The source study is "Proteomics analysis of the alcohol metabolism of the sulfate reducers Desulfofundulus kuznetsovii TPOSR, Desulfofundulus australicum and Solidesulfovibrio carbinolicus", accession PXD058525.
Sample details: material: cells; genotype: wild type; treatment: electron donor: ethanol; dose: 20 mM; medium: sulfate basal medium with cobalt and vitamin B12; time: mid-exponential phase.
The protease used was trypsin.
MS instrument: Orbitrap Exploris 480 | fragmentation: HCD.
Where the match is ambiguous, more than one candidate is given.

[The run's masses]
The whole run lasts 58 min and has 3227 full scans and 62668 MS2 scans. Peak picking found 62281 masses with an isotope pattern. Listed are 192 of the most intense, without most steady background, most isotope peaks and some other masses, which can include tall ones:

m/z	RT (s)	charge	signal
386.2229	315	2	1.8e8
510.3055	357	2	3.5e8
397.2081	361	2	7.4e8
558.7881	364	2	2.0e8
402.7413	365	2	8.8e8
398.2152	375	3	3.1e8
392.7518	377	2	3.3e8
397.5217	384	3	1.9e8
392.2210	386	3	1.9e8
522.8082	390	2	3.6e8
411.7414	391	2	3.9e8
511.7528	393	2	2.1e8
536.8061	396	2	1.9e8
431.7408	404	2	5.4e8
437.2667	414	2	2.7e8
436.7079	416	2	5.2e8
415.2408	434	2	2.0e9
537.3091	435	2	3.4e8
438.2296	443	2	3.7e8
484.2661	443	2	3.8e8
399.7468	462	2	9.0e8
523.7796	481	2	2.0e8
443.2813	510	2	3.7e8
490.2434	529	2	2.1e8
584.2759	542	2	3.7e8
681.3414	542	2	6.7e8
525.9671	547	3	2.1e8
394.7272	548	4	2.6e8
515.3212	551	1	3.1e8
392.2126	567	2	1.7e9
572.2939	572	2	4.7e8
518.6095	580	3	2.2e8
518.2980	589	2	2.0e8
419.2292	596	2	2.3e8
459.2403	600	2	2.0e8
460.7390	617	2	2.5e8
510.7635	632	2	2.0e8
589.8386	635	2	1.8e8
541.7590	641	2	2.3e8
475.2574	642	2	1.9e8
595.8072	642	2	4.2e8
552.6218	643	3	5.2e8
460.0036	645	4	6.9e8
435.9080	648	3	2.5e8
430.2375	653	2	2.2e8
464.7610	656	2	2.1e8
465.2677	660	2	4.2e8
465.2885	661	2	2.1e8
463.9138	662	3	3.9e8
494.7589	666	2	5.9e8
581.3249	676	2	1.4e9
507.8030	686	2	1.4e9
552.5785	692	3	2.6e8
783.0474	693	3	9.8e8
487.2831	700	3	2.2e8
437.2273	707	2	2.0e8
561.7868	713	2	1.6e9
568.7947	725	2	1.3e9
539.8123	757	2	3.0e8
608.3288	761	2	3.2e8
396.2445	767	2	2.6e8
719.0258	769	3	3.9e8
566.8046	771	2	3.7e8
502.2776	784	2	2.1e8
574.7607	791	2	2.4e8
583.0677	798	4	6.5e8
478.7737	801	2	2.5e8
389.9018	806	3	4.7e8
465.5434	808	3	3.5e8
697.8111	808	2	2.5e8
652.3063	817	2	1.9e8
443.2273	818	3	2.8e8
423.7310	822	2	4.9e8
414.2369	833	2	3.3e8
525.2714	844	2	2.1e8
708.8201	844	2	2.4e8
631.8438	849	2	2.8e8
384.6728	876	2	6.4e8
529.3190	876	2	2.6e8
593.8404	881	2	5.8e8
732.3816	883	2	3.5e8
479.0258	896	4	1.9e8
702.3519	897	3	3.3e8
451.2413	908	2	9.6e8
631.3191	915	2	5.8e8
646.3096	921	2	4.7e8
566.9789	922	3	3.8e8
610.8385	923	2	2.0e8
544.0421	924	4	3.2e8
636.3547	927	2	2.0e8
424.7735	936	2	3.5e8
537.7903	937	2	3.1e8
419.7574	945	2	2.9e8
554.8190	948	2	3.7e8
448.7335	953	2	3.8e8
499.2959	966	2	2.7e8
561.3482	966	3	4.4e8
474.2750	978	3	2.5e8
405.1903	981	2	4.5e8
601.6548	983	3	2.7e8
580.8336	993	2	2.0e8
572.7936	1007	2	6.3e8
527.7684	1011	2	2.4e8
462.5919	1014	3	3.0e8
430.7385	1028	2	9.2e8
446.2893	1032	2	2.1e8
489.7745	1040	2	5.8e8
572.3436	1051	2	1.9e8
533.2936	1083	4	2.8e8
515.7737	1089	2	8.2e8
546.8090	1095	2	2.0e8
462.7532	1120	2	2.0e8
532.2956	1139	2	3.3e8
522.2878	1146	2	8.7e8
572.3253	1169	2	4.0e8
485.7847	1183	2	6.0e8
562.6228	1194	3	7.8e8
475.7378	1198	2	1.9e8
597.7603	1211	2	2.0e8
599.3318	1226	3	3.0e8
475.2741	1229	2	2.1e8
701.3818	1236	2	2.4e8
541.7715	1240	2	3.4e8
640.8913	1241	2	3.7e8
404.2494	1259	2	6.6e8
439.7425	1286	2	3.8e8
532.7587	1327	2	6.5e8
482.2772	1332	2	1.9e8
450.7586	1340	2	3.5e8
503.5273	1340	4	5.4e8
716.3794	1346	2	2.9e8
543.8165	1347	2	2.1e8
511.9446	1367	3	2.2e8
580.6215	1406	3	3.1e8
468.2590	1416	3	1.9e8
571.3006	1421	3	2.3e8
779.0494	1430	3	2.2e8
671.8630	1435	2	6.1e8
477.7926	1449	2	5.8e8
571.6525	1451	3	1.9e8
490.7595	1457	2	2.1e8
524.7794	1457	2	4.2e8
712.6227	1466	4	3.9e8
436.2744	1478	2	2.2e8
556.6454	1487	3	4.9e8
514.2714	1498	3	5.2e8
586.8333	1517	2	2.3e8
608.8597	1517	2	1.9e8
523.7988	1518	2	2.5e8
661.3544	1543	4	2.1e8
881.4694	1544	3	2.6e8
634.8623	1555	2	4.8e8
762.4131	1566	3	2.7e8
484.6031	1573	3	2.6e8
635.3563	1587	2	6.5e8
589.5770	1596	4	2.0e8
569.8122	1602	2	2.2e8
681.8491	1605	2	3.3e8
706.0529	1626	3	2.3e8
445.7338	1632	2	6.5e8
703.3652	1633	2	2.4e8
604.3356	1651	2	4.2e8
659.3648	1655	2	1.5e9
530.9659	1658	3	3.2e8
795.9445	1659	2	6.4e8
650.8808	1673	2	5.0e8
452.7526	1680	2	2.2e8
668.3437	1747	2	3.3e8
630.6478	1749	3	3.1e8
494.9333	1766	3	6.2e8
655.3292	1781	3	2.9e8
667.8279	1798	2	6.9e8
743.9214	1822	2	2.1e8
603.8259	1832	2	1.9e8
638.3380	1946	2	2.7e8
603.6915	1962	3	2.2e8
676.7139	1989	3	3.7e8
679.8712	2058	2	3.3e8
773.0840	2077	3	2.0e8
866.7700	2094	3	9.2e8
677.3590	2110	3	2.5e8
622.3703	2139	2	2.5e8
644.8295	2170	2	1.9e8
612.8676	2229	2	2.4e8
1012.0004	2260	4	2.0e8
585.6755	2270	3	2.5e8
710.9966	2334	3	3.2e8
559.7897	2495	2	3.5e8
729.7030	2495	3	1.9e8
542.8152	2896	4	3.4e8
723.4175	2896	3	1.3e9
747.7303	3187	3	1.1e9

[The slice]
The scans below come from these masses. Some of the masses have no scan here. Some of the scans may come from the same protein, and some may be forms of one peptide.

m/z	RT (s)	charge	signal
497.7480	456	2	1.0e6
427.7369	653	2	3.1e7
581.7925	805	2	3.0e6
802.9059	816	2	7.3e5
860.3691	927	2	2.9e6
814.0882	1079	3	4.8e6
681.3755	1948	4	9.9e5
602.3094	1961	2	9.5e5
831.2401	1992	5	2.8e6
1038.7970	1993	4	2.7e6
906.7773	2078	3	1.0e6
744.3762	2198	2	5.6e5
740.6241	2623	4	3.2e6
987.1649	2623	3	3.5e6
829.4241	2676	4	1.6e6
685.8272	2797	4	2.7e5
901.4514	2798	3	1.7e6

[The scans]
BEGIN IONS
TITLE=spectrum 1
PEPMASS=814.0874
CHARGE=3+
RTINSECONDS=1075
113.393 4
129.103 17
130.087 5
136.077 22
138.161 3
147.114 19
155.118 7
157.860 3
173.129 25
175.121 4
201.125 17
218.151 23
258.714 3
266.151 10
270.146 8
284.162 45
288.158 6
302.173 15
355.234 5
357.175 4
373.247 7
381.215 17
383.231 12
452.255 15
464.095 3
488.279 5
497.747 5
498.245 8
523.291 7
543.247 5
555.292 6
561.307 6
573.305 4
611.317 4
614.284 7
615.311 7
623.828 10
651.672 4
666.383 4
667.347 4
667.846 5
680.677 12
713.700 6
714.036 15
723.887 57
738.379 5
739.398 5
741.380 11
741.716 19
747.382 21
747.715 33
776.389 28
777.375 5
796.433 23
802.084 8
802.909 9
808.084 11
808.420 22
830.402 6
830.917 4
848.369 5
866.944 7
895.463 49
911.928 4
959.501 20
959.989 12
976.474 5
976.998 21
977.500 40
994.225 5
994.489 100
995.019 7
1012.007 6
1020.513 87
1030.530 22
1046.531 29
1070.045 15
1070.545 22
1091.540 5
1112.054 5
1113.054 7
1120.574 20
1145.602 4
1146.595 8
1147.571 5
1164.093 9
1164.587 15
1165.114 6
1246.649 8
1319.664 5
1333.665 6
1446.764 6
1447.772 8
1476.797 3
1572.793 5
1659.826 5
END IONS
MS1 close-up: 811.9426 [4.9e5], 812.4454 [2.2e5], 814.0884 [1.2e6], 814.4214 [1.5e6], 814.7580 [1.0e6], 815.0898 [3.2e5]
Fragment assignments: 147.114 = y1; 218.151 = y2; 381.215 = y3; 452.255 = y4; 523.291 = y5; 994.489 = y10; 497.747 = y10++; 1319.664 = y13; 738.379 = y14++; 802.909 = y15++; 866.944 = y16++; 895.463 = y17++; 976.998 = y18++; 1020.513 = y19++; 1070.045 = y20++; 713.700 = y20+++; 1120.574 = y21++; 747.382 = y21+++; 1164.093 = y22++; 776.389 = y22+++; 201.125 = b2; 302.173 = b3; 488.279 = b5; 561.307 = b10++; 666.383 = b12++; 1446.764 = b13; 723.887 = b13++; 959.501 = b18++; 995.019 = b19++; 1030.530 = b20++; 1112.054 = b21++; 1147.571 = b22++; 129.103 = y1-H2O; 130.087 = y1-NH3; 976.474 = y10-H2O; 1012.007 = y19-NH3++; 284.162 = b3-H2O; 383.231 = b4-H2O; 173.129 = a2; 808.084 = prec-H2O+++; 808.420 = prec-NH3+++; 270.146 = int(STV-H2O); 288.158 = int(STV); 543.247 = int(PGTSEA); 136.077 = imm Y; 714.036 = y20+++ M+1; 747.715 = y21+++ M+1; 977.500 = y18++ M+1; 1070.545 = y20++ M+1; 1164.587 = y22++ M+1; 1447.772 = b13 M+1
Match: LSTVSYGKERPLDPGTSEAAYAK - 99%
Protein: Peptidoglycan-associated lipoprotein (pal, A0A4V0YR22, Solidesulfovibrio carbinolicus)

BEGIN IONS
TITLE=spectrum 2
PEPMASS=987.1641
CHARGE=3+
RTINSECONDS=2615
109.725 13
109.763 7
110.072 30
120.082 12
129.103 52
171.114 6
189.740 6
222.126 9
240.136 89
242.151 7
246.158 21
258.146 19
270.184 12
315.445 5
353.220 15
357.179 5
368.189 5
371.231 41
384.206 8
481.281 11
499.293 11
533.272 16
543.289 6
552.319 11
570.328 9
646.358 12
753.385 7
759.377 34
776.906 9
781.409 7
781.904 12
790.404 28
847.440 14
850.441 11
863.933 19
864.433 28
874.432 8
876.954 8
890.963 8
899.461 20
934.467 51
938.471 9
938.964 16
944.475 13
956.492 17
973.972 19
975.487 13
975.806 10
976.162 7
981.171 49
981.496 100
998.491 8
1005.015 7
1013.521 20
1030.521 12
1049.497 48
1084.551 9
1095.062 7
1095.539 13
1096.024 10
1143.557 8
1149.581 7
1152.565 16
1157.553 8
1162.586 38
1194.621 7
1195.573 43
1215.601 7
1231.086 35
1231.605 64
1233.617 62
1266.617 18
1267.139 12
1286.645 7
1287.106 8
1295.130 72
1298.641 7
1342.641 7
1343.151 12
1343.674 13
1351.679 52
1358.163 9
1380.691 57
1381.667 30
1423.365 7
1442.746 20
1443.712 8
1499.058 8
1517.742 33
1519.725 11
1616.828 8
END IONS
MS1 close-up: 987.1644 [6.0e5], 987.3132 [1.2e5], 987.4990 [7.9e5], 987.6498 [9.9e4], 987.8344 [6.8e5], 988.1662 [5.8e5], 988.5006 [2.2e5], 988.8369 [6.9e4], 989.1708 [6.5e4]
Fragment assignments: 246.158 = y2; 533.272 = y5; 646.358 = y6; 847.440 = y8; 934.467 = y9; 1049.497 = y10; 1162.586 = y11; 1233.617 = y12; 1380.691 = y13; 1517.742 = y14; 759.377 = y14++; 1616.828 = y15; 874.432 = y16++; 938.471 = y17++; 973.972 = y18++; 1030.521 = y19++; 1095.062 = y20++; 1195.573 = y22++; 1231.086 = y23++; 1266.617 = y24++; 1295.130 = y25++; 1351.679 = y26++; 258.146 = b2; 371.231 = b3; 499.293 = b5; 570.328 = b6; 1013.521 = b10; 1343.674 = b13; 1442.746 = b14; 790.404 = b15++; 863.933 = b16++; 899.461 = b17++; 1157.553 = b22++; 1215.601 = y12-H2O; 1143.557 = y21-NH3++; 1343.151 = y26-NH3++; 240.136 = b2-H2O; 353.220 = b3-H2O; 481.281 = b5-H2O; 552.319 = b6-H2O; 753.385 = b8-H2O; 1194.621 = b12-H2O; 781.409 = b15-H2O++; 781.904 = b15-NH3++; 1005.015 = b19-NH3++; 981.171 = prec-H2O+++; 981.496 = prec-NH3+++; 171.114 = int(LG); 242.151 = int(LGA); 357.179 = int(NEL); 384.206 = int(VHF); 110.072 = imm H; 120.082 = imm F; 864.433 = b16++ M+1
Match: EKLGAASNELAQMVHFALDSSNLSAEAR - 99%
Protein: Peptidoglycan-associated lipoprotein (pal, A0A4V0YR22, Solidesulfovibrio carbinolicus)

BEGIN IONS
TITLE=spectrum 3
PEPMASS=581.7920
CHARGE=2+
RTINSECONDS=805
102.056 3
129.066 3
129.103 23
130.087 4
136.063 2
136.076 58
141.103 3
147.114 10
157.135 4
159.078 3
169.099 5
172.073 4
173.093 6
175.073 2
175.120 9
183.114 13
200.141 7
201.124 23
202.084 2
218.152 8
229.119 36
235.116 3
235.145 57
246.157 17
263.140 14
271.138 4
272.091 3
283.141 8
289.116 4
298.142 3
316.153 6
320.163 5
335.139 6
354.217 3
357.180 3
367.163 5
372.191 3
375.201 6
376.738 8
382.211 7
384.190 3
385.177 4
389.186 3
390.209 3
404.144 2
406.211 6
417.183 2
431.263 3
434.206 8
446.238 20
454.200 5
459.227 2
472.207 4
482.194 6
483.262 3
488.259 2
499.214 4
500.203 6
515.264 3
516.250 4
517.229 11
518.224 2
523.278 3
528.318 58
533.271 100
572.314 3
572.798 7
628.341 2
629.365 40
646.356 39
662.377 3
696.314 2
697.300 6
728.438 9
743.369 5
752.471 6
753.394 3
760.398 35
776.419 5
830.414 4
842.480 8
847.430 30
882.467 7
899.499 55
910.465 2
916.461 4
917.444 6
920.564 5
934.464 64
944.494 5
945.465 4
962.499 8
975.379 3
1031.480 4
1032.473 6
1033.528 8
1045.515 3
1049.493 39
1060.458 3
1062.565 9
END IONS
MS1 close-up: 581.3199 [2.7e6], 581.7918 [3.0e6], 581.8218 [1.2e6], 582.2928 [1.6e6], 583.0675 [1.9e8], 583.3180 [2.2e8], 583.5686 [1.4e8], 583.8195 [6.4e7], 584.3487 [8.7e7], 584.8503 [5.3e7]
Relative to scan 2, this peptide measures about 1796.90 Da lighter. Recurring here: scan 2's y2, y5, y6, y8, y9 and y10.
Fragment assignments: 175.120 = y1; 246.157 = y2; 375.201 = y3; 446.238 = y4; 533.271 = y5; 646.356 = y6; 760.398 = y7; 847.430 = y8; 934.464 = y9; 1049.493 = y10; 229.119 = b2; 316.153 = b3; 517.229 = b5; 515.264 = y5-H2O; 628.341 = y6-H2O; 743.369 = y7-NH3; 372.191 = y7-NH3++; 916.461 = y9-H2O; 917.444 = y9-NH3; 459.227 = y9-NH3++; 1031.480 = y10-H2O; 1032.473 = y10-NH3; 298.142 = b3-H2O; 385.177 = b4-H2O; 499.214 = b5-H2O; 500.203 = b5-NH3; 201.124 = a2; 159.078 = int(SA); 175.073 = int(SS); 202.084 = int(SN); 289.116 = int(SSN); 404.144 = int(DSSN); 102.056 = imm E
Match: LDSSNLSAEAR - 99%
Protein: Peptidoglycan-associated lipoprotein (pal, A0A4V0YR22, Solidesulfovibrio carbinolicus)

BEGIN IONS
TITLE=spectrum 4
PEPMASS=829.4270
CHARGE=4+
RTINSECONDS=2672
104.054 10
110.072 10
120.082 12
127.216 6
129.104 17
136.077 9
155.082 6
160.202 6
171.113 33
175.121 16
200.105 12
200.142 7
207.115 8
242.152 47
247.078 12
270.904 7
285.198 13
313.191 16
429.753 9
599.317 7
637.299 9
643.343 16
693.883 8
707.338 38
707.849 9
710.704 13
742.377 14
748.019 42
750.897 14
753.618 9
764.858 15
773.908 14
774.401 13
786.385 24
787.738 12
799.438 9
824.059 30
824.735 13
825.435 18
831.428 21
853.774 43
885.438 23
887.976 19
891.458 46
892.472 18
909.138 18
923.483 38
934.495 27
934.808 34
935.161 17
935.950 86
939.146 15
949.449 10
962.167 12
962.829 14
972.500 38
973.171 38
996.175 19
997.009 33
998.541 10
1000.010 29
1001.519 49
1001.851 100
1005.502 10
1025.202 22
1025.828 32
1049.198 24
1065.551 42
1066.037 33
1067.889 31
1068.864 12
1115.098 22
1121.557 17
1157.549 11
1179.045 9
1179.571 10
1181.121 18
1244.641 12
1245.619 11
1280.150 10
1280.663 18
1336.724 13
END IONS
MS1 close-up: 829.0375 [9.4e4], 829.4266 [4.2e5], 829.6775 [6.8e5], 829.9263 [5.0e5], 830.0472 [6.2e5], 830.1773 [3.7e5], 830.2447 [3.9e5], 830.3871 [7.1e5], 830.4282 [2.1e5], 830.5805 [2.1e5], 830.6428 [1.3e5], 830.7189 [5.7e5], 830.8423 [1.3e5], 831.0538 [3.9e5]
Fragment assignments: 175.121 = y1; 429.753 = y7++; 773.908 = y14++; 831.428 = y15++; 887.976 = y16++; 923.483 = y17++; 997.009 = y18++; 1065.551 = y19++; 710.704 = y19+++; 1115.098 = y20++; 1244.641 = y22++; 1280.150 = y23++; 853.774 = y23+++; 891.458 = y24+++; 934.495 = y25+++; 972.500 = y26+++; 1001.519 = y27+++; 1025.202 = y28+++; 1067.889 = y30+++; 171.113 = b2; 242.152 = b3; 313.191 = b4; 285.198 = a4; 200.105 = int(GAA); 104.054 = imm M; 110.072 = imm H; 120.082 = imm F; 1001.851 = y27+++ M+1
Match: LGAASNELAQMVHFALDSSNLSAEARQNLTR - 90%
Protein: Peptidoglycan-associated lipoprotein (pal, A0A4V0YR22, Solidesulfovibrio carbinolicus)

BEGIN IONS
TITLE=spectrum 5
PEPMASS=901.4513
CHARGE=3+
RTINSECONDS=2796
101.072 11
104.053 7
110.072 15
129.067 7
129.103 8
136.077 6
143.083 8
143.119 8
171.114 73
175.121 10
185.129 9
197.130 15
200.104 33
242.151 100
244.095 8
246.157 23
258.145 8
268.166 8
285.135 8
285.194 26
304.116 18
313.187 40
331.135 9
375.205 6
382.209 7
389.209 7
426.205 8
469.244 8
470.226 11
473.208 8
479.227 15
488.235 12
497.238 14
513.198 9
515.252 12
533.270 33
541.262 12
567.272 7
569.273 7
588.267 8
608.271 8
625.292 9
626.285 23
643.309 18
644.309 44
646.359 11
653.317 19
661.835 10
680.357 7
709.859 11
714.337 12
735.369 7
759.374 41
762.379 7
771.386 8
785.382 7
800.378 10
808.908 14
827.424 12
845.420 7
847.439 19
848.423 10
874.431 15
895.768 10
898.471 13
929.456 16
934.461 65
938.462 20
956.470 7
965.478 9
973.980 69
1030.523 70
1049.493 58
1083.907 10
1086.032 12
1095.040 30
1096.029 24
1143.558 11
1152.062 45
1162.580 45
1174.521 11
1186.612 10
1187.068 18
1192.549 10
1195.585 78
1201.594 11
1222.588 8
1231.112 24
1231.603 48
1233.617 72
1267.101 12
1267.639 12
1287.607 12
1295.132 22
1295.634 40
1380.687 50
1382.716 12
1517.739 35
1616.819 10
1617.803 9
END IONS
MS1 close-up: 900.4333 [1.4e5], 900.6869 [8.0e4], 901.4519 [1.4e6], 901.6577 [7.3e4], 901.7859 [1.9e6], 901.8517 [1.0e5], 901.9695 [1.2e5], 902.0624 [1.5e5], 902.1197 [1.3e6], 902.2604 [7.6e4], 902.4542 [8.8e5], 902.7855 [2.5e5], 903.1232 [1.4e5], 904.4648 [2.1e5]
Relative to scan 2, the neutral mass is about 257.14 Da lighter. The peaks in common include scan 2's y16++, y17++, y18++, y19++, y20++, y22++, y23++ and y25++. Moved by the same mass, divided by the ion's charge: scan 2's b5 to 242.151 (b3 here), b6 to 313.187 (b4 here), b15++ to 661.835 (b13++ here), b16++ to 735.369 (b14++ here).
Fragment assignments: 175.121 = y1; 246.157 = y2; 375.205 = y3; 533.270 = y5; 646.359 = y6; 847.439 = y8; 934.461 = y9; 1049.493 = y10; 1162.580 = y11; 1233.617 = y12; 1380.687 = y13; 1517.739 = y14; 759.374 = y14++; 1616.819 = y15; 808.908 = y15++; 874.431 = y16++; 938.462 = y17++; 973.980 = y18++; 1030.523 = y19++; 1095.040 = y20++; 1152.062 = y21++; 1195.585 = y22++; 1231.112 = y23++; 1295.132 = y25++; 171.114 = b2; 242.151 = b3; 313.187 = b4; 643.309 = b7; 827.424 = b9; 661.835 = b13++; 735.369 = b14++; 929.456 = y17-H2O++; 965.478 = y18-NH3++; 1086.032 = y20-H2O++; 1143.558 = y21-NH3++; 1187.068 = y22-NH3++; 1222.588 = y23-NH3++; 382.209 = b5-H2O; 497.238 = b6-NH3; 625.292 = b7-H2O; 626.285 = b7-NH3; 653.317 = b13-NH3++; 762.379 = b15-NH3++; 143.119 = a2; 285.194 = a4; 895.768 = prec-NH3+++; 129.067 = int(GA); 143.083 = int(AA); 185.129 = int(LA); 200.104 = int(AQ); 244.095 = int(NE); 285.135 = int(HF); 101.072 = imm Q; 104.053 = imm M; 110.072 = imm H; 1231.603 = y23++ M+1; 1295.634 = y25++ M+1
Match: LGAASNELAQMVHFALDSSNLSAEAR - 99%
Protein: Peptidoglycan-associated lipoprotein (pal, A0A4V0YR22, Solidesulfovibrio carbinolicus)

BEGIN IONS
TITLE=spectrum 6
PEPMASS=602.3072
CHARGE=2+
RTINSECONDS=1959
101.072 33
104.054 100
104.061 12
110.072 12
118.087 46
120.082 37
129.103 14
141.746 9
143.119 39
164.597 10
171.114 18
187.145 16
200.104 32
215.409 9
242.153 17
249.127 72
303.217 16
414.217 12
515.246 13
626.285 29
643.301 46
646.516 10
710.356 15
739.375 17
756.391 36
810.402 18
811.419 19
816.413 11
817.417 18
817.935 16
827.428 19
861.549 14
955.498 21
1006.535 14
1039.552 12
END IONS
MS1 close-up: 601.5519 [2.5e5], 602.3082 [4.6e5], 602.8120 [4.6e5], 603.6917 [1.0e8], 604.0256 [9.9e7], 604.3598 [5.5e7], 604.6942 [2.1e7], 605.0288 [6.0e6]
Relative to scan 5, the neutral mass is about 1498.73 Da lighter. Shared peaks include that scan's b2, b3, b7 and b9. Shifted by that mass: scan 5's y15 to 118.087 (y1 here).
Fragment assignments: 118.087 = y1; 249.127 = y2; 171.114 = b2; 242.153 = b3; 643.301 = b7; 756.391 = b8; 827.428 = b9; 955.498 = b10; 626.285 = b7-NH3; 739.375 = b8-NH3; 810.402 = b9-NH3; 143.119 = a2; 200.104 = int(AQ); 101.072 = imm Q; 104.054 = imm M
Match: LGAASNELAQMV - 99%
Protein: Peptidoglycan-associated lipoprotein (pal, A0A4V0YR22, Solidesulfovibrio carbinolicus)

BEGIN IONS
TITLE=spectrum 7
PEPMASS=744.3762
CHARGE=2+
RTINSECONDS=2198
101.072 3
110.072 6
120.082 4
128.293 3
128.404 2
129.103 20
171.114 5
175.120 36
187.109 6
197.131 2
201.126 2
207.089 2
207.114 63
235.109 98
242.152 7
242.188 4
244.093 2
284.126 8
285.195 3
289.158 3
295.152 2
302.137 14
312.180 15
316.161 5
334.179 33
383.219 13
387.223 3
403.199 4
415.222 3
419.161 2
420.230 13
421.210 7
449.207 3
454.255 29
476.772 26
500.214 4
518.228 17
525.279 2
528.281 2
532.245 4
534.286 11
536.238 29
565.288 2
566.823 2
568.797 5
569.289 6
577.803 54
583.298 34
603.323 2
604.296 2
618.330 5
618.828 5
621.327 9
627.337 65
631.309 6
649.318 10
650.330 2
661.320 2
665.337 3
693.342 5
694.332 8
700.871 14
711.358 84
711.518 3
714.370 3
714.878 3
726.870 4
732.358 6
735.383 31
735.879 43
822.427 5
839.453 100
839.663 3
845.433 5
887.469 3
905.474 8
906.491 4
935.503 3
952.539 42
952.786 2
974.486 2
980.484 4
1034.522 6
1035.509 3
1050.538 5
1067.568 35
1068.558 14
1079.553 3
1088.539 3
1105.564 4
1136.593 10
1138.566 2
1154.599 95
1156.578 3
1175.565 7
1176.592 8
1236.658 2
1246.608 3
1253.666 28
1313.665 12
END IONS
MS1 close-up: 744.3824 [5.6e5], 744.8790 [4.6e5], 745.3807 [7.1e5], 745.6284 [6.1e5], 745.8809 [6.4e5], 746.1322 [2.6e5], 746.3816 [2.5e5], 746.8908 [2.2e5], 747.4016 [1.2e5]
Fragment assignments: 661.320 = y5; 732.358 = y6; 845.433 = y7; 974.486 = y8; 1088.539 = y9; 1175.565 = y10; 1246.608 = y11; 171.114 = b2; 242.152 = b3; 735.383 = prec-H2O++; 101.072 = imm Q; 110.072 = imm H; 120.082 = imm F; 735.879 = prec-H2O++ M+1
Match: LGAASNELAQMVHF - 70%
Protein: Peptidoglycan-associated lipoprotein (pal, A0A4V0YR22, Solidesulfovibrio carbinolicus), if the peptide is right

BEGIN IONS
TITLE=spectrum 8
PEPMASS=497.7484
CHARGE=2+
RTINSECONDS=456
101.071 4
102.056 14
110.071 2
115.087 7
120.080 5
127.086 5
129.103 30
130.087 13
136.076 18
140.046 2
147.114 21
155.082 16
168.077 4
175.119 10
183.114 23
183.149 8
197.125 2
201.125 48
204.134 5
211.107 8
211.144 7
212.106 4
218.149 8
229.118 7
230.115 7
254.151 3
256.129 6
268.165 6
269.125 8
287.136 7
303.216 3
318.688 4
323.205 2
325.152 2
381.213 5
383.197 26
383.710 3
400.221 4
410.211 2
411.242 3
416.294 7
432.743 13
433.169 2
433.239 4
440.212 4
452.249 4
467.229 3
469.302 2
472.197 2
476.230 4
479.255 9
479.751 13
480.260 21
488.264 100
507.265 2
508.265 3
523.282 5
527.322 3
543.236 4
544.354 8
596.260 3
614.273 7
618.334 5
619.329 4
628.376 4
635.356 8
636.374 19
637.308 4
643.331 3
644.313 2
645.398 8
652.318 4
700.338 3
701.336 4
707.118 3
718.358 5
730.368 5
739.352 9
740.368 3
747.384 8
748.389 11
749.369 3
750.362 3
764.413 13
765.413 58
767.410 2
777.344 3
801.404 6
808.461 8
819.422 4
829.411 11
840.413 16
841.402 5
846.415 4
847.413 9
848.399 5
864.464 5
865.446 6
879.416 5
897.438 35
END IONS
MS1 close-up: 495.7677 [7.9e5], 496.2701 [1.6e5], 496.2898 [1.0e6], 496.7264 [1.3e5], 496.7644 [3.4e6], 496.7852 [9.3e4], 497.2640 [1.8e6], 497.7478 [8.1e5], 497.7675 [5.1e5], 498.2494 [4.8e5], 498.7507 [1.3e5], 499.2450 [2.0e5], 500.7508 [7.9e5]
Relative to scan 1, this peptide measures about 1445.76 Da lighter. The peaks in common include scan 1's y1, y2, y3, y4 and y5.
Fragment assignments: 147.114 = y1; 218.149 = y2; 381.213 = y3; 452.249 = y4; 523.282 = y5; 652.318 = y6; 739.352 = y7; 840.413 = y8; 897.438 = y9; 155.082 = b2; 256.129 = b3; 472.197 = b5; 543.236 = b6; 614.273 = b7; 777.344 = b8; 129.103 = y1-H2O; 130.087 = y1-NH3; 201.125 = y2-NH3; 879.416 = y9-H2O; 440.212 = y9-H2O++; 325.152 = b4-H2O; 596.260 = b7-H2O; 127.086 = a2; 102.056 = imm E; 136.076 = imm Y
Match: PGTSEAAYAK - 99%
Protein: Peptidoglycan-associated lipoprotein (pal, A0A4V0YR22, Solidesulfovibrio carbinolicus)

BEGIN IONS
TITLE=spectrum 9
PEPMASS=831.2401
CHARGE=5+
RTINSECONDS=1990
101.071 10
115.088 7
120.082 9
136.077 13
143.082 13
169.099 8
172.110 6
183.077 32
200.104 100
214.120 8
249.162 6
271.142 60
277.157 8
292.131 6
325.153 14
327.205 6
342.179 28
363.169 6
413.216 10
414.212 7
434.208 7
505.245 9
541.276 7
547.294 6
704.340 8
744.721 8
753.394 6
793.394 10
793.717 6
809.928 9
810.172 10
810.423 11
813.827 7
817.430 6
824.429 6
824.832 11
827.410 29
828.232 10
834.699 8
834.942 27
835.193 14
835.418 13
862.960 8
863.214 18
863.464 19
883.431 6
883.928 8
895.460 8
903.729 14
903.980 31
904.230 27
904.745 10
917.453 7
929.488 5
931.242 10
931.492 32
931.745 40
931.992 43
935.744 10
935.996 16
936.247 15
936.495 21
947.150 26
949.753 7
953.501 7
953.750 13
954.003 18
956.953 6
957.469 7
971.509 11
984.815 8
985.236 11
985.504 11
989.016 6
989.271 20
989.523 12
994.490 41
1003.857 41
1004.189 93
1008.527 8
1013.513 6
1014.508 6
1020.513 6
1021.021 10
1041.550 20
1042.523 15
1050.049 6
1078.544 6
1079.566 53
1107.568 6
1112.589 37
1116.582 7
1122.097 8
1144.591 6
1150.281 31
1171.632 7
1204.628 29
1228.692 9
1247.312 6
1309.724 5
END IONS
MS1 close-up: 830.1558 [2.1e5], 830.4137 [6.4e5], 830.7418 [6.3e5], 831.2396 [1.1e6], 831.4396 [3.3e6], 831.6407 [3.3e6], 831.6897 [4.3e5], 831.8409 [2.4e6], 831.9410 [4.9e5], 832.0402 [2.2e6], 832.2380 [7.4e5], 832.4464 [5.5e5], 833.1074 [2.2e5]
Against scan 1, the neutral mass is about 1711.92 Da heavier. Recurring here: that scan's y10, y17++ and y19++.
Fragment assignments: 994.490 = y10; 895.460 = y17++; 1020.513 = y19++; 947.150 = y27+++; 1003.857 = y29+++; 1041.550 = y30+++; 1079.566 = y31+++; 1112.589 = y32+++; 1150.281 = y33+++; 1204.628 = y34+++; 1247.312 = y35+++; 200.104 = b2; 271.142 = b3; 342.179 = b4; 413.216 = b5; 541.276 = b6; 704.340 = b7; 817.430 = b8; 183.077 = b2-NH3; 325.153 = b4-NH3; 1013.513 = b10-NH3; 172.110 = a2; 214.120 = int(AAA); 327.205 = int(LVN); 363.169 = int(AQY); 434.208 = int(AAQY); 101.071 = imm Q; 136.077 = imm Y; 1004.189 = y29+++ M+1; 1014.508 = b10-NH3 M+1; 1021.021 = y19++ M+1
Match: AQAAAQYLVNLGIGADRLSTVSYGKERPLDPGTSEAAYAK - 90%
Protein: Peptidoglycan-associated lipoprotein (pal, A0A4V0YR22, Solidesulfovibrio carbinolicus)

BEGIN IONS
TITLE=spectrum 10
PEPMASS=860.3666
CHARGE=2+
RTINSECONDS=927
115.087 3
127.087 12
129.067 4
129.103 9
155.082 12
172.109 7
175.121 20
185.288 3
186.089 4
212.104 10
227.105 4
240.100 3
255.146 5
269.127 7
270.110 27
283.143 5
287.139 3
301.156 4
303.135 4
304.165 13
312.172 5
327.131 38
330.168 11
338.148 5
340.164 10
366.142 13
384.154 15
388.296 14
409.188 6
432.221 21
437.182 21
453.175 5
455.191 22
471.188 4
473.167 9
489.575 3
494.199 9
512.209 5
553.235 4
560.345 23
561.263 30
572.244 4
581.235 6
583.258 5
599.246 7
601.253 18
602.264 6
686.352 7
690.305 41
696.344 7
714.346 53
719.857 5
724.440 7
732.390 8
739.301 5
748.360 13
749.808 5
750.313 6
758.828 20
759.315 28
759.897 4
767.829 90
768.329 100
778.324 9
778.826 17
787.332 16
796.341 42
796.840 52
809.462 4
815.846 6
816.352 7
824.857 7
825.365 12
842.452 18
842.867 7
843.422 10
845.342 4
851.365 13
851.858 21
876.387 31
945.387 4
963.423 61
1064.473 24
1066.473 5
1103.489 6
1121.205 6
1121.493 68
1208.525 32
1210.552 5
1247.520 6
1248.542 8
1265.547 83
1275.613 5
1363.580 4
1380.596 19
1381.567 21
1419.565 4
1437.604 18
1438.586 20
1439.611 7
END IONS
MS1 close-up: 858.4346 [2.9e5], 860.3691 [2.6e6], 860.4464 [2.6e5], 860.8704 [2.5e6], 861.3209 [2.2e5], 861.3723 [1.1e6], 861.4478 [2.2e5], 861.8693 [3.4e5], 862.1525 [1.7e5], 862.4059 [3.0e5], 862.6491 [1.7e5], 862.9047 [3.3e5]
Fragment assignments: 175.121 = y1; 304.165 = y2; 432.221 = y3; 561.263 = y4; 690.305 = y5; 876.387 = y6; 963.423 = y7; 1064.473 = y8; 1121.493 = y9; 1208.525 = y10; 1265.547 = y11; 1437.604 = y13; 767.829 = y14++; 796.341 = y15++; 824.857 = y16++; 129.067 = b2; 186.089 = b3; 283.143 = b4; 340.164 = b5; 455.191 = b6; 512.209 = b7; 599.246 = b8; 287.139 = y2-NH3; 1103.489 = y9-H2O; 1247.520 = y11-H2O; 758.828 = y14-H2O++; 759.315 = y14-NH3++; 787.332 = y15-H2O++; 815.846 = y16-H2O++; 437.182 = b6-H2O; 494.199 = b7-H2O; 581.235 = b8-H2O; 739.301 = b10-H2O; 255.146 = a4; 851.365 = prec-H2O++; 851.858 = prec-NH3++; 127.087 = int(GP-CO); 155.082 = int(GP); 212.104 = int(GGP); 269.127 = int(GGPG); 270.110 = int(PGD); 303.135 = int(GSGT); 327.131 = int(GPGD); 471.188 = int(PGDGSG); 768.329 = y14++ M+1; 796.840 = y15++ M+1; 816.352 = y16-H2O++ M+1; 825.365 = y16++ M+1
Match: AGGPGDGSGTSWEEQER - 99%
Protein: Peptidoglycan-associated lipoprotein (pal, A0A4V0YR22, Solidesulfovibrio carbinolicus)

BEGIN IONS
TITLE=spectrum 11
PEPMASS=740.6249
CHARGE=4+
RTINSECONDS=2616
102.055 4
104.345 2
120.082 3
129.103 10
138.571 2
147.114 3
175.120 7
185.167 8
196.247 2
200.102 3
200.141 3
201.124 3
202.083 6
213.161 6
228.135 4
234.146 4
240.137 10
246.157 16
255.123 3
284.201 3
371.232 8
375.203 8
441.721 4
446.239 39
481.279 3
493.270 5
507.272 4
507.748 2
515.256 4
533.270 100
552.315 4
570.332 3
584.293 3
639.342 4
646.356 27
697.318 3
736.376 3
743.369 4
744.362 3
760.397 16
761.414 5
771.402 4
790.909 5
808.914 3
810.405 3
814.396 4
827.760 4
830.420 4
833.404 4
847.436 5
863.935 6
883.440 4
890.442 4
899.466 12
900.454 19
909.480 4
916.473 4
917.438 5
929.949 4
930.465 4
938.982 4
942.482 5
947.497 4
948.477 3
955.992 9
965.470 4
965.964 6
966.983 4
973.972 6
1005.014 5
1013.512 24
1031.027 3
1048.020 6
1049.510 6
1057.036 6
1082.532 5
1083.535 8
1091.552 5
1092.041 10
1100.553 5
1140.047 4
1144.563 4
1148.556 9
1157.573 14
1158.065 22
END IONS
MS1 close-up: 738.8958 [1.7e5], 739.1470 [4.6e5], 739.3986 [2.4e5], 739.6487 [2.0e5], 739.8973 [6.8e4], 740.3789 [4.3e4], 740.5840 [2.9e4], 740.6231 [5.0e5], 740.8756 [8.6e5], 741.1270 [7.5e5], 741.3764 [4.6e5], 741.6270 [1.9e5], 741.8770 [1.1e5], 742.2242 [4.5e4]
The same neutral mass as scan 2, in a different charge state and at about the same time. Shared peaks include that scan's b17++, b22++, y2, y5, y6, y8, y10 and y18++.
Fragment assignments: 175.120 = y1; 246.157 = y2; 375.203 = y3; 446.239 = y4; 533.270 = y5; 646.356 = y6; 760.397 = y7; 847.436 = y8; 1049.510 = y10; 808.914 = y15++; 973.972 = y18++; 371.232 = b3; 570.332 = b6; 771.402 = b8; 900.454 = b9; 1013.512 = b10; 507.272 = b10++; 863.935 = b16++; 899.466 = b17++; 955.992 = b18++; 1057.036 = b20++; 1100.553 = b21++; 1157.573 = b22++; 515.256 = y5-H2O; 743.369 = y7-NH3; 830.420 = y8-NH3; 916.473 = y9-H2O; 917.438 = y9-NH3; 1144.563 = y11-H2O; 929.949 = y17-NH3++; 965.470 = y18-NH3++; 240.137 = b2-H2O; 481.279 = b5-H2O; 552.315 = b6-H2O; 639.342 = b7-H2O; 883.440 = b9-NH3; 441.721 = b9-H2O++; 890.442 = b17-H2O++; 947.497 = b18-NH3++; 1005.014 = b19-NH3++; 1048.020 = b20-H2O++; 1091.552 = b21-H2O++; 1092.041 = b21-NH3++; 1148.556 = b22-H2O++; 102.055 = a1; 736.376 = prec-NH3++++; 200.141 = int(NL-CO); 201.124 = int(LS); 202.083 = int(SN); 228.135 = int(NL); 120.082 = imm F; 965.964 = y18-NH3++ M+1; 1158.065 = b22++ M+1
Match: EKLGAASNELAQMVHFALDSSNLSAEAR - 99%
Protein: Peptidoglycan-associated lipoprotein (pal, A0A4V0YR22, Solidesulfovibrio carbinolicus)

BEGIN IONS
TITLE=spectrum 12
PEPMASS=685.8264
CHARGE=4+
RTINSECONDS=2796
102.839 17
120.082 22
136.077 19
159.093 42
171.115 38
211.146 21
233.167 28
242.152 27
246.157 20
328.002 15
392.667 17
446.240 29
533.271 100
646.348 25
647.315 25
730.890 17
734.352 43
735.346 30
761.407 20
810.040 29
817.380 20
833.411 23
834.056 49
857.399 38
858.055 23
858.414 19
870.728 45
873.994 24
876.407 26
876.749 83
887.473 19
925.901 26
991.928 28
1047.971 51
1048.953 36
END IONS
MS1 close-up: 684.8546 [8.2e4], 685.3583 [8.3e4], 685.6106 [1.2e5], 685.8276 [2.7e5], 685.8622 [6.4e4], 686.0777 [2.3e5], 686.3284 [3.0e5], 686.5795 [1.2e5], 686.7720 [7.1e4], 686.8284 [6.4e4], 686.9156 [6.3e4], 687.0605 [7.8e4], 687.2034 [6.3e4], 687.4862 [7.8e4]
Fragment assignments: 246.157 = y2; 446.240 = y4; 533.271 = y5; 810.040 = y22+++; 857.399 = y24+++; 876.407 = y25+++; 171.115 = b2; 242.152 = b3; 1047.971 = b20++; 120.082 = imm F
Match: LGAASNELAQMVHFALDSSNLSAEAR with a calcium ion in place of two protons (+37.947 Da); the site is not settled - 40%
Protein: Peptidoglycan-associated lipoprotein (pal, A0A4V0YR22, Solidesulfovibrio carbinolicus), if the peptide is right

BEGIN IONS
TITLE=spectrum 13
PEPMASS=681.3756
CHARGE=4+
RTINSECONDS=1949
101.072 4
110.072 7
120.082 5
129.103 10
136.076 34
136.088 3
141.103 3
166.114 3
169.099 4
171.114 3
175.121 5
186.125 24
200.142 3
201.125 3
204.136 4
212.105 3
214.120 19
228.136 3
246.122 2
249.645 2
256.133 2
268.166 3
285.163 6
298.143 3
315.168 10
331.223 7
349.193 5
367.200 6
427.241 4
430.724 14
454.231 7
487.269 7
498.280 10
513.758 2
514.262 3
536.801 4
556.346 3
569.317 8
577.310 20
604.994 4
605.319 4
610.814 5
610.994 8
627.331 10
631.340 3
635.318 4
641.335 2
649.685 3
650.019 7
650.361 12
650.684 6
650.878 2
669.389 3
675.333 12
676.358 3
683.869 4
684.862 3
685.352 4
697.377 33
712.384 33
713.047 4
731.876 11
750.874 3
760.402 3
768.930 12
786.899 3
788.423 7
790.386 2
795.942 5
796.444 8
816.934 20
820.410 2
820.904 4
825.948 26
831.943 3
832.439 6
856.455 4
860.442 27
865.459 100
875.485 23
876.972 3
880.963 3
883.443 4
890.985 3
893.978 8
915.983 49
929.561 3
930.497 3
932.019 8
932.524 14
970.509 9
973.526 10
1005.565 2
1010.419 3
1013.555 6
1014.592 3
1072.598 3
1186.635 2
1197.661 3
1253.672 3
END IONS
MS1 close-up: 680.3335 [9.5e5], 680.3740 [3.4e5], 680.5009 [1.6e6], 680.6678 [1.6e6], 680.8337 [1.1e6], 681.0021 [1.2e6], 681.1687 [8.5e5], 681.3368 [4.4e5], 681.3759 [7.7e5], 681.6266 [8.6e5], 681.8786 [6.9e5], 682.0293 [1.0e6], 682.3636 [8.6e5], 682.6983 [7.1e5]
Fragment assignments: 204.136 = y2; 367.200 = y3; 454.231 = y4; 1253.672 = y12; 627.331 = y12++; 683.869 = y13++; 712.384 = y14++; 768.930 = y15++; 825.948 = y16++; 875.485 = y17++; 932.019 = y18++; 1013.555 = y19++; 832.439 = y24+++; 427.241 = b4; 498.280 = b5; 249.645 = b5++; 569.317 = b6; 285.163 = b6++; 697.377 = b7; 349.193 = b7++; 860.442 = b8; 430.724 = b8++; 973.526 = b9; 487.269 = b9++; 1072.598 = b10; 536.801 = b10++; 1186.635 = b11; 650.361 = b12++; 129.103 = y1-H2O; 186.125 = y2-H2O; 760.402 = y15-NH3++; 816.934 = y16-H2O++; 171.114 = int(LG); 200.142 = int(NL-CO); 201.125 = int(LS); 214.120 = int(VN); 228.136 = int(NL); 101.072 = imm Q; 136.076 = imm Y; 932.524 = y18++ M+1
Match: RAQAAAQYLVNLGIGADRLSTVSYGK - 99%
Protein: Peptidoglycan-associated lipoprotein (pal, A0A4V0YR22, Solidesulfovibrio carbinolicus)

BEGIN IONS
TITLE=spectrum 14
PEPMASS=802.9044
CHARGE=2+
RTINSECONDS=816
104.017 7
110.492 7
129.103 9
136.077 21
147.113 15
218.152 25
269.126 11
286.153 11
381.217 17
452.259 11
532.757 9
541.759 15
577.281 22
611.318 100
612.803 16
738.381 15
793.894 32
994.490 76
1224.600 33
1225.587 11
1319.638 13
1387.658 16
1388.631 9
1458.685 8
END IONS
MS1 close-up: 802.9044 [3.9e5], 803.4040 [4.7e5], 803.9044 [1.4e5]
Against scan 8, the neutral mass is about 610.31 Da heavier. The peaks in common include that scan's y1, y2, y3 and y4. Shifted by that mass: scan 8's b7 to 1224.600 (b12 here), b8 to 1387.658 (b13 here).
Fragment assignments: 147.113 = y1; 218.152 = y2; 381.217 = y3; 452.259 = y4; 994.490 = y10; 1319.638 = y13; 738.381 = y14++; 286.153 = b2; 611.318 = b5; 541.759 = b10++; 577.281 = b11++; 1224.600 = b12; 612.803 = b12++; 1387.658 = b13; 1458.685 = b14; 129.103 = y1-H2O; 269.126 = b2-NH3; 532.757 = b10-H2O++; 793.894 = prec-H2O++; 136.077 = imm Y
Match: ERPLDPGTSEAAYAK - 99%
Protein: Peptidoglycan-associated lipoprotein (pal, A0A4V0YR22, Solidesulfovibrio carbinolicus)

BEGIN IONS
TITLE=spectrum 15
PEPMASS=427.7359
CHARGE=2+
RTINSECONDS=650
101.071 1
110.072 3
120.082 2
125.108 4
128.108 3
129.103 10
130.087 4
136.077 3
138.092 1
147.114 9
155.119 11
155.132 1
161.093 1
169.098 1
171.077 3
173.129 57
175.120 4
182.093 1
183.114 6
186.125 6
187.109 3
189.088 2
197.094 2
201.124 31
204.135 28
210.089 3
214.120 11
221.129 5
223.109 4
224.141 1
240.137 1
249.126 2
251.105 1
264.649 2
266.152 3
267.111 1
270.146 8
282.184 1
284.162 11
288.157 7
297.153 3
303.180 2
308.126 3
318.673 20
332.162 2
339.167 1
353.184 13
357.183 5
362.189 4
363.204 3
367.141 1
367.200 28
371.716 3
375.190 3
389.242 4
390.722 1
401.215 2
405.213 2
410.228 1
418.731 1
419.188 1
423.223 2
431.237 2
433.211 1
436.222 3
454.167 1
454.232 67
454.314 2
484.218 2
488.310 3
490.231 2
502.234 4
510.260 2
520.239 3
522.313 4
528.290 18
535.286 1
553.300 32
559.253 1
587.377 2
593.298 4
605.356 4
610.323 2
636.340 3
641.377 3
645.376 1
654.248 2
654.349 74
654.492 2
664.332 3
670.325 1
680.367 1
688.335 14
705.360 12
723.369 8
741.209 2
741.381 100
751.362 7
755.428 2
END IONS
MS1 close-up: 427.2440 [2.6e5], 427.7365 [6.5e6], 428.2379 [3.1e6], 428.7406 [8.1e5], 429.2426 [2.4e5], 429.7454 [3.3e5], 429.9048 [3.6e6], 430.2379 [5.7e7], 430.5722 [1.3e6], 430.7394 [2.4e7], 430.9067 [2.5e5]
Relative to scan 13, the neutral mass is about 1868.02 Da lighter. Shared peaks include that scan's y2, y3 and y4.
Fragment assignments: 147.114 = y1; 204.135 = y2; 367.200 = y3; 454.232 = y4; 553.300 = y5; 654.349 = y6; 741.381 = y7; 201.124 = b2; 129.103 = y1-H2O; 130.087 = y1-NH3; 186.125 = y2-H2O; 187.109 = y2-NH3; 436.222 = y4-H2O; 535.286 = y5-H2O; 636.340 = y6-H2O; 318.673 = y6-H2O++; 723.369 = y7-H2O; 362.189 = y7-H2O++; 183.114 = b2-H2O; 284.162 = b3-H2O; 173.129 = a2; 418.731 = prec-H2O++; 161.093 = int(ST-CO); 171.077 = int(ST-H2O); 189.088 = int(ST); 223.109 = int(SY-CO); 251.105 = int(SY); 270.146 = int(STV-H2O); 288.157 = int(STV); 308.126 = int(SYG); 375.190 = int(STVS); 136.077 = imm Y
Match: LSTVSYGK - 99%
Protein: Peptidoglycan-associated lipoprotein (pal, A0A4V0YR22, Solidesulfovibrio carbinolicus)

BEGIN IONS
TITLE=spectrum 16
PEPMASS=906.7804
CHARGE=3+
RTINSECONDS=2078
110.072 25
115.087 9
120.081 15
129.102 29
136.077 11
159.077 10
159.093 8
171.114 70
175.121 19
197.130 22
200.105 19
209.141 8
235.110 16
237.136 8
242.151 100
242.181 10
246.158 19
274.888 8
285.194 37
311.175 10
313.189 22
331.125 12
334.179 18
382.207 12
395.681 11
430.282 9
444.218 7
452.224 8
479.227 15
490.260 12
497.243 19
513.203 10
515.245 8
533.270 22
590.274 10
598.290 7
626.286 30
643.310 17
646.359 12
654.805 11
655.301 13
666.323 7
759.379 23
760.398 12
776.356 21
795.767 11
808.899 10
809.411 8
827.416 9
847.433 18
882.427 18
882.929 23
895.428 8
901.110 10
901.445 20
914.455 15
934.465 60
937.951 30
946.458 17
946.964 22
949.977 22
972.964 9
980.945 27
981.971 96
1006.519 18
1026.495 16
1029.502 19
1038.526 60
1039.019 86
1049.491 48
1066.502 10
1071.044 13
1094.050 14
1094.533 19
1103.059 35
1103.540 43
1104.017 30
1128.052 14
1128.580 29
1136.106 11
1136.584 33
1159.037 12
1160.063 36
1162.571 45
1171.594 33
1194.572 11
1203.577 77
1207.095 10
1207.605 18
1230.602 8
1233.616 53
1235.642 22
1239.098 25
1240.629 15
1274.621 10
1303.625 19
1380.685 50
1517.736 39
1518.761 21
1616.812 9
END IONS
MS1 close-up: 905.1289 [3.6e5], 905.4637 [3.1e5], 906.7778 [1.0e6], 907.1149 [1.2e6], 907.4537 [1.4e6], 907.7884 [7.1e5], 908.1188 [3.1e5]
Relative to scan 5, the neutral mass is about 15.99 Da heavier. The peaks in common include scan 5's y9, y10, y11, y12, y13, y14, y14++ and y15. Shifted by that mass, divided by the ion's charge: scan 5's y16++ to 882.427, y17++ to 946.458, y18++ to 981.971, y19++ to 1038.526, y21++ to 1160.063.
Fragment assignments: 175.121 = y1; 246.158 = y2; 533.270 = y5; 646.359 = y6; 760.398 = y7; 847.433 = y8; 934.465 = y9; 1049.491 = y10; 1162.571 = y11; 1233.616 = y12; 1380.685 = y13; 1517.736 = y14; 759.379 = y14++; 1616.812 = y15; 882.427 = y16++; 946.458 = y17++; 981.971 = y18++; 1038.526 = y19++; 1160.063 = y21++; 1203.577 = y22++; 1239.098 = y23++; 1274.621 = y24++; 171.114 = b2; 242.151 = b3; 313.189 = b4; 643.310 = b7; 914.455 = y17-CH4SO++; 937.951 = y17-NH3++; 949.977 = y18-CH4SO++; 972.964 = y18-H2O++; 1006.519 = y19-CH4SO++; 1094.533 = y20-NH3++; 1194.572 = y22-H2O++; 1207.095 = y23-CH4SO++; 382.207 = b5-H2O; 497.243 = b6-NH3; 626.286 = b7-NH3; 1128.052 = b22-H2O++; 285.194 = a4; 901.110 = prec-NH3+++; 159.077 = int(AS); 200.105 = int(AQ); 209.141 = int(VH-CO); 237.136 = int(VH); 331.125 = int(SNE); 110.072 = imm H; 120.081 = imm F; 882.929 = y16++ M+1; 901.445 = prec-NH3+++ M+1; 946.964 = y17++ M+1; 1039.019 = y19++ M+1; 1207.605 = y23-CH4SO++ M+1
Match: LGAASNELAQM[Oxidation]VHFALDSSNLSAEAR - 99%
Protein: Peptidoglycan-associated lipoprotein (pal, A0A4V0YR22, Solidesulfovibrio carbinolicus)

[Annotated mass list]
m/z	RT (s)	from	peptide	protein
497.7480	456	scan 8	PGTSEAAYAK	pal
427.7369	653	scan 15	LSTVSYGK	pal
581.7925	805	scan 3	LDSSNLSAEAR	pal
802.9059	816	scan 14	ERPLDPGTSEAAYAK	pal
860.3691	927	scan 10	AGGPGDGSGTSWEEQER	pal
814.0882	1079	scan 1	LSTVSYGKERPLDPGTSEAAYAK	pal
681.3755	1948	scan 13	RAQAAAQYLVNLGIGADRLSTVSYGK	pal
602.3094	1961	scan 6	LGAASNELAQMV	pal
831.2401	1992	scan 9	AQAAAQYLVNLGIGADRLSTVSYGKERPLDPGTSEAAYAK	pal
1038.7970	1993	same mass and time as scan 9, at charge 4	AQAAAQYLVNLGIGADRLSTVSYGKERPLDPGTSEAAYAK	pal
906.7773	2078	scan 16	LGAASNELAQM[Oxidation]VHFALDSSNLSAEAR	pal
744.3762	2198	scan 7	LGAASNELAQMVHF (uncertain)	pal, if the peptide is right
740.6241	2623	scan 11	EKLGAASNELAQMVHFALDSSNLSAEAR	pal
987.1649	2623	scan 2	EKLGAASNELAQMVHFALDSSNLSAEAR	pal
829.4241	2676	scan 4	LGAASNELAQMVHFALDSSNLSAEARQNLTR	pal
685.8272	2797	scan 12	LGAASNELAQMVHFALDSSNLSAEAR with a calcium ion in place of two protons (+37.947 Da) (unlocalised) (only a guess)	pal, if the peptide is right
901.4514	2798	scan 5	LGAASNELAQMVHFALDSSNLSAEAR	pal

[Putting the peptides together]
- Scans 1, 2, 3, 4, 5, 6, 8, 9, 10, 11, 13, 14, 15 and 16: 12 peptides of Peptidoglycan-associated lipoprotein (pal, A0A4V0YR22, Solidesulfovibrio carbinolicus). These scans cover residues 27-43, 54-86 and 121-161 of its 171 residues. Scans 7 and 12 may belong here too.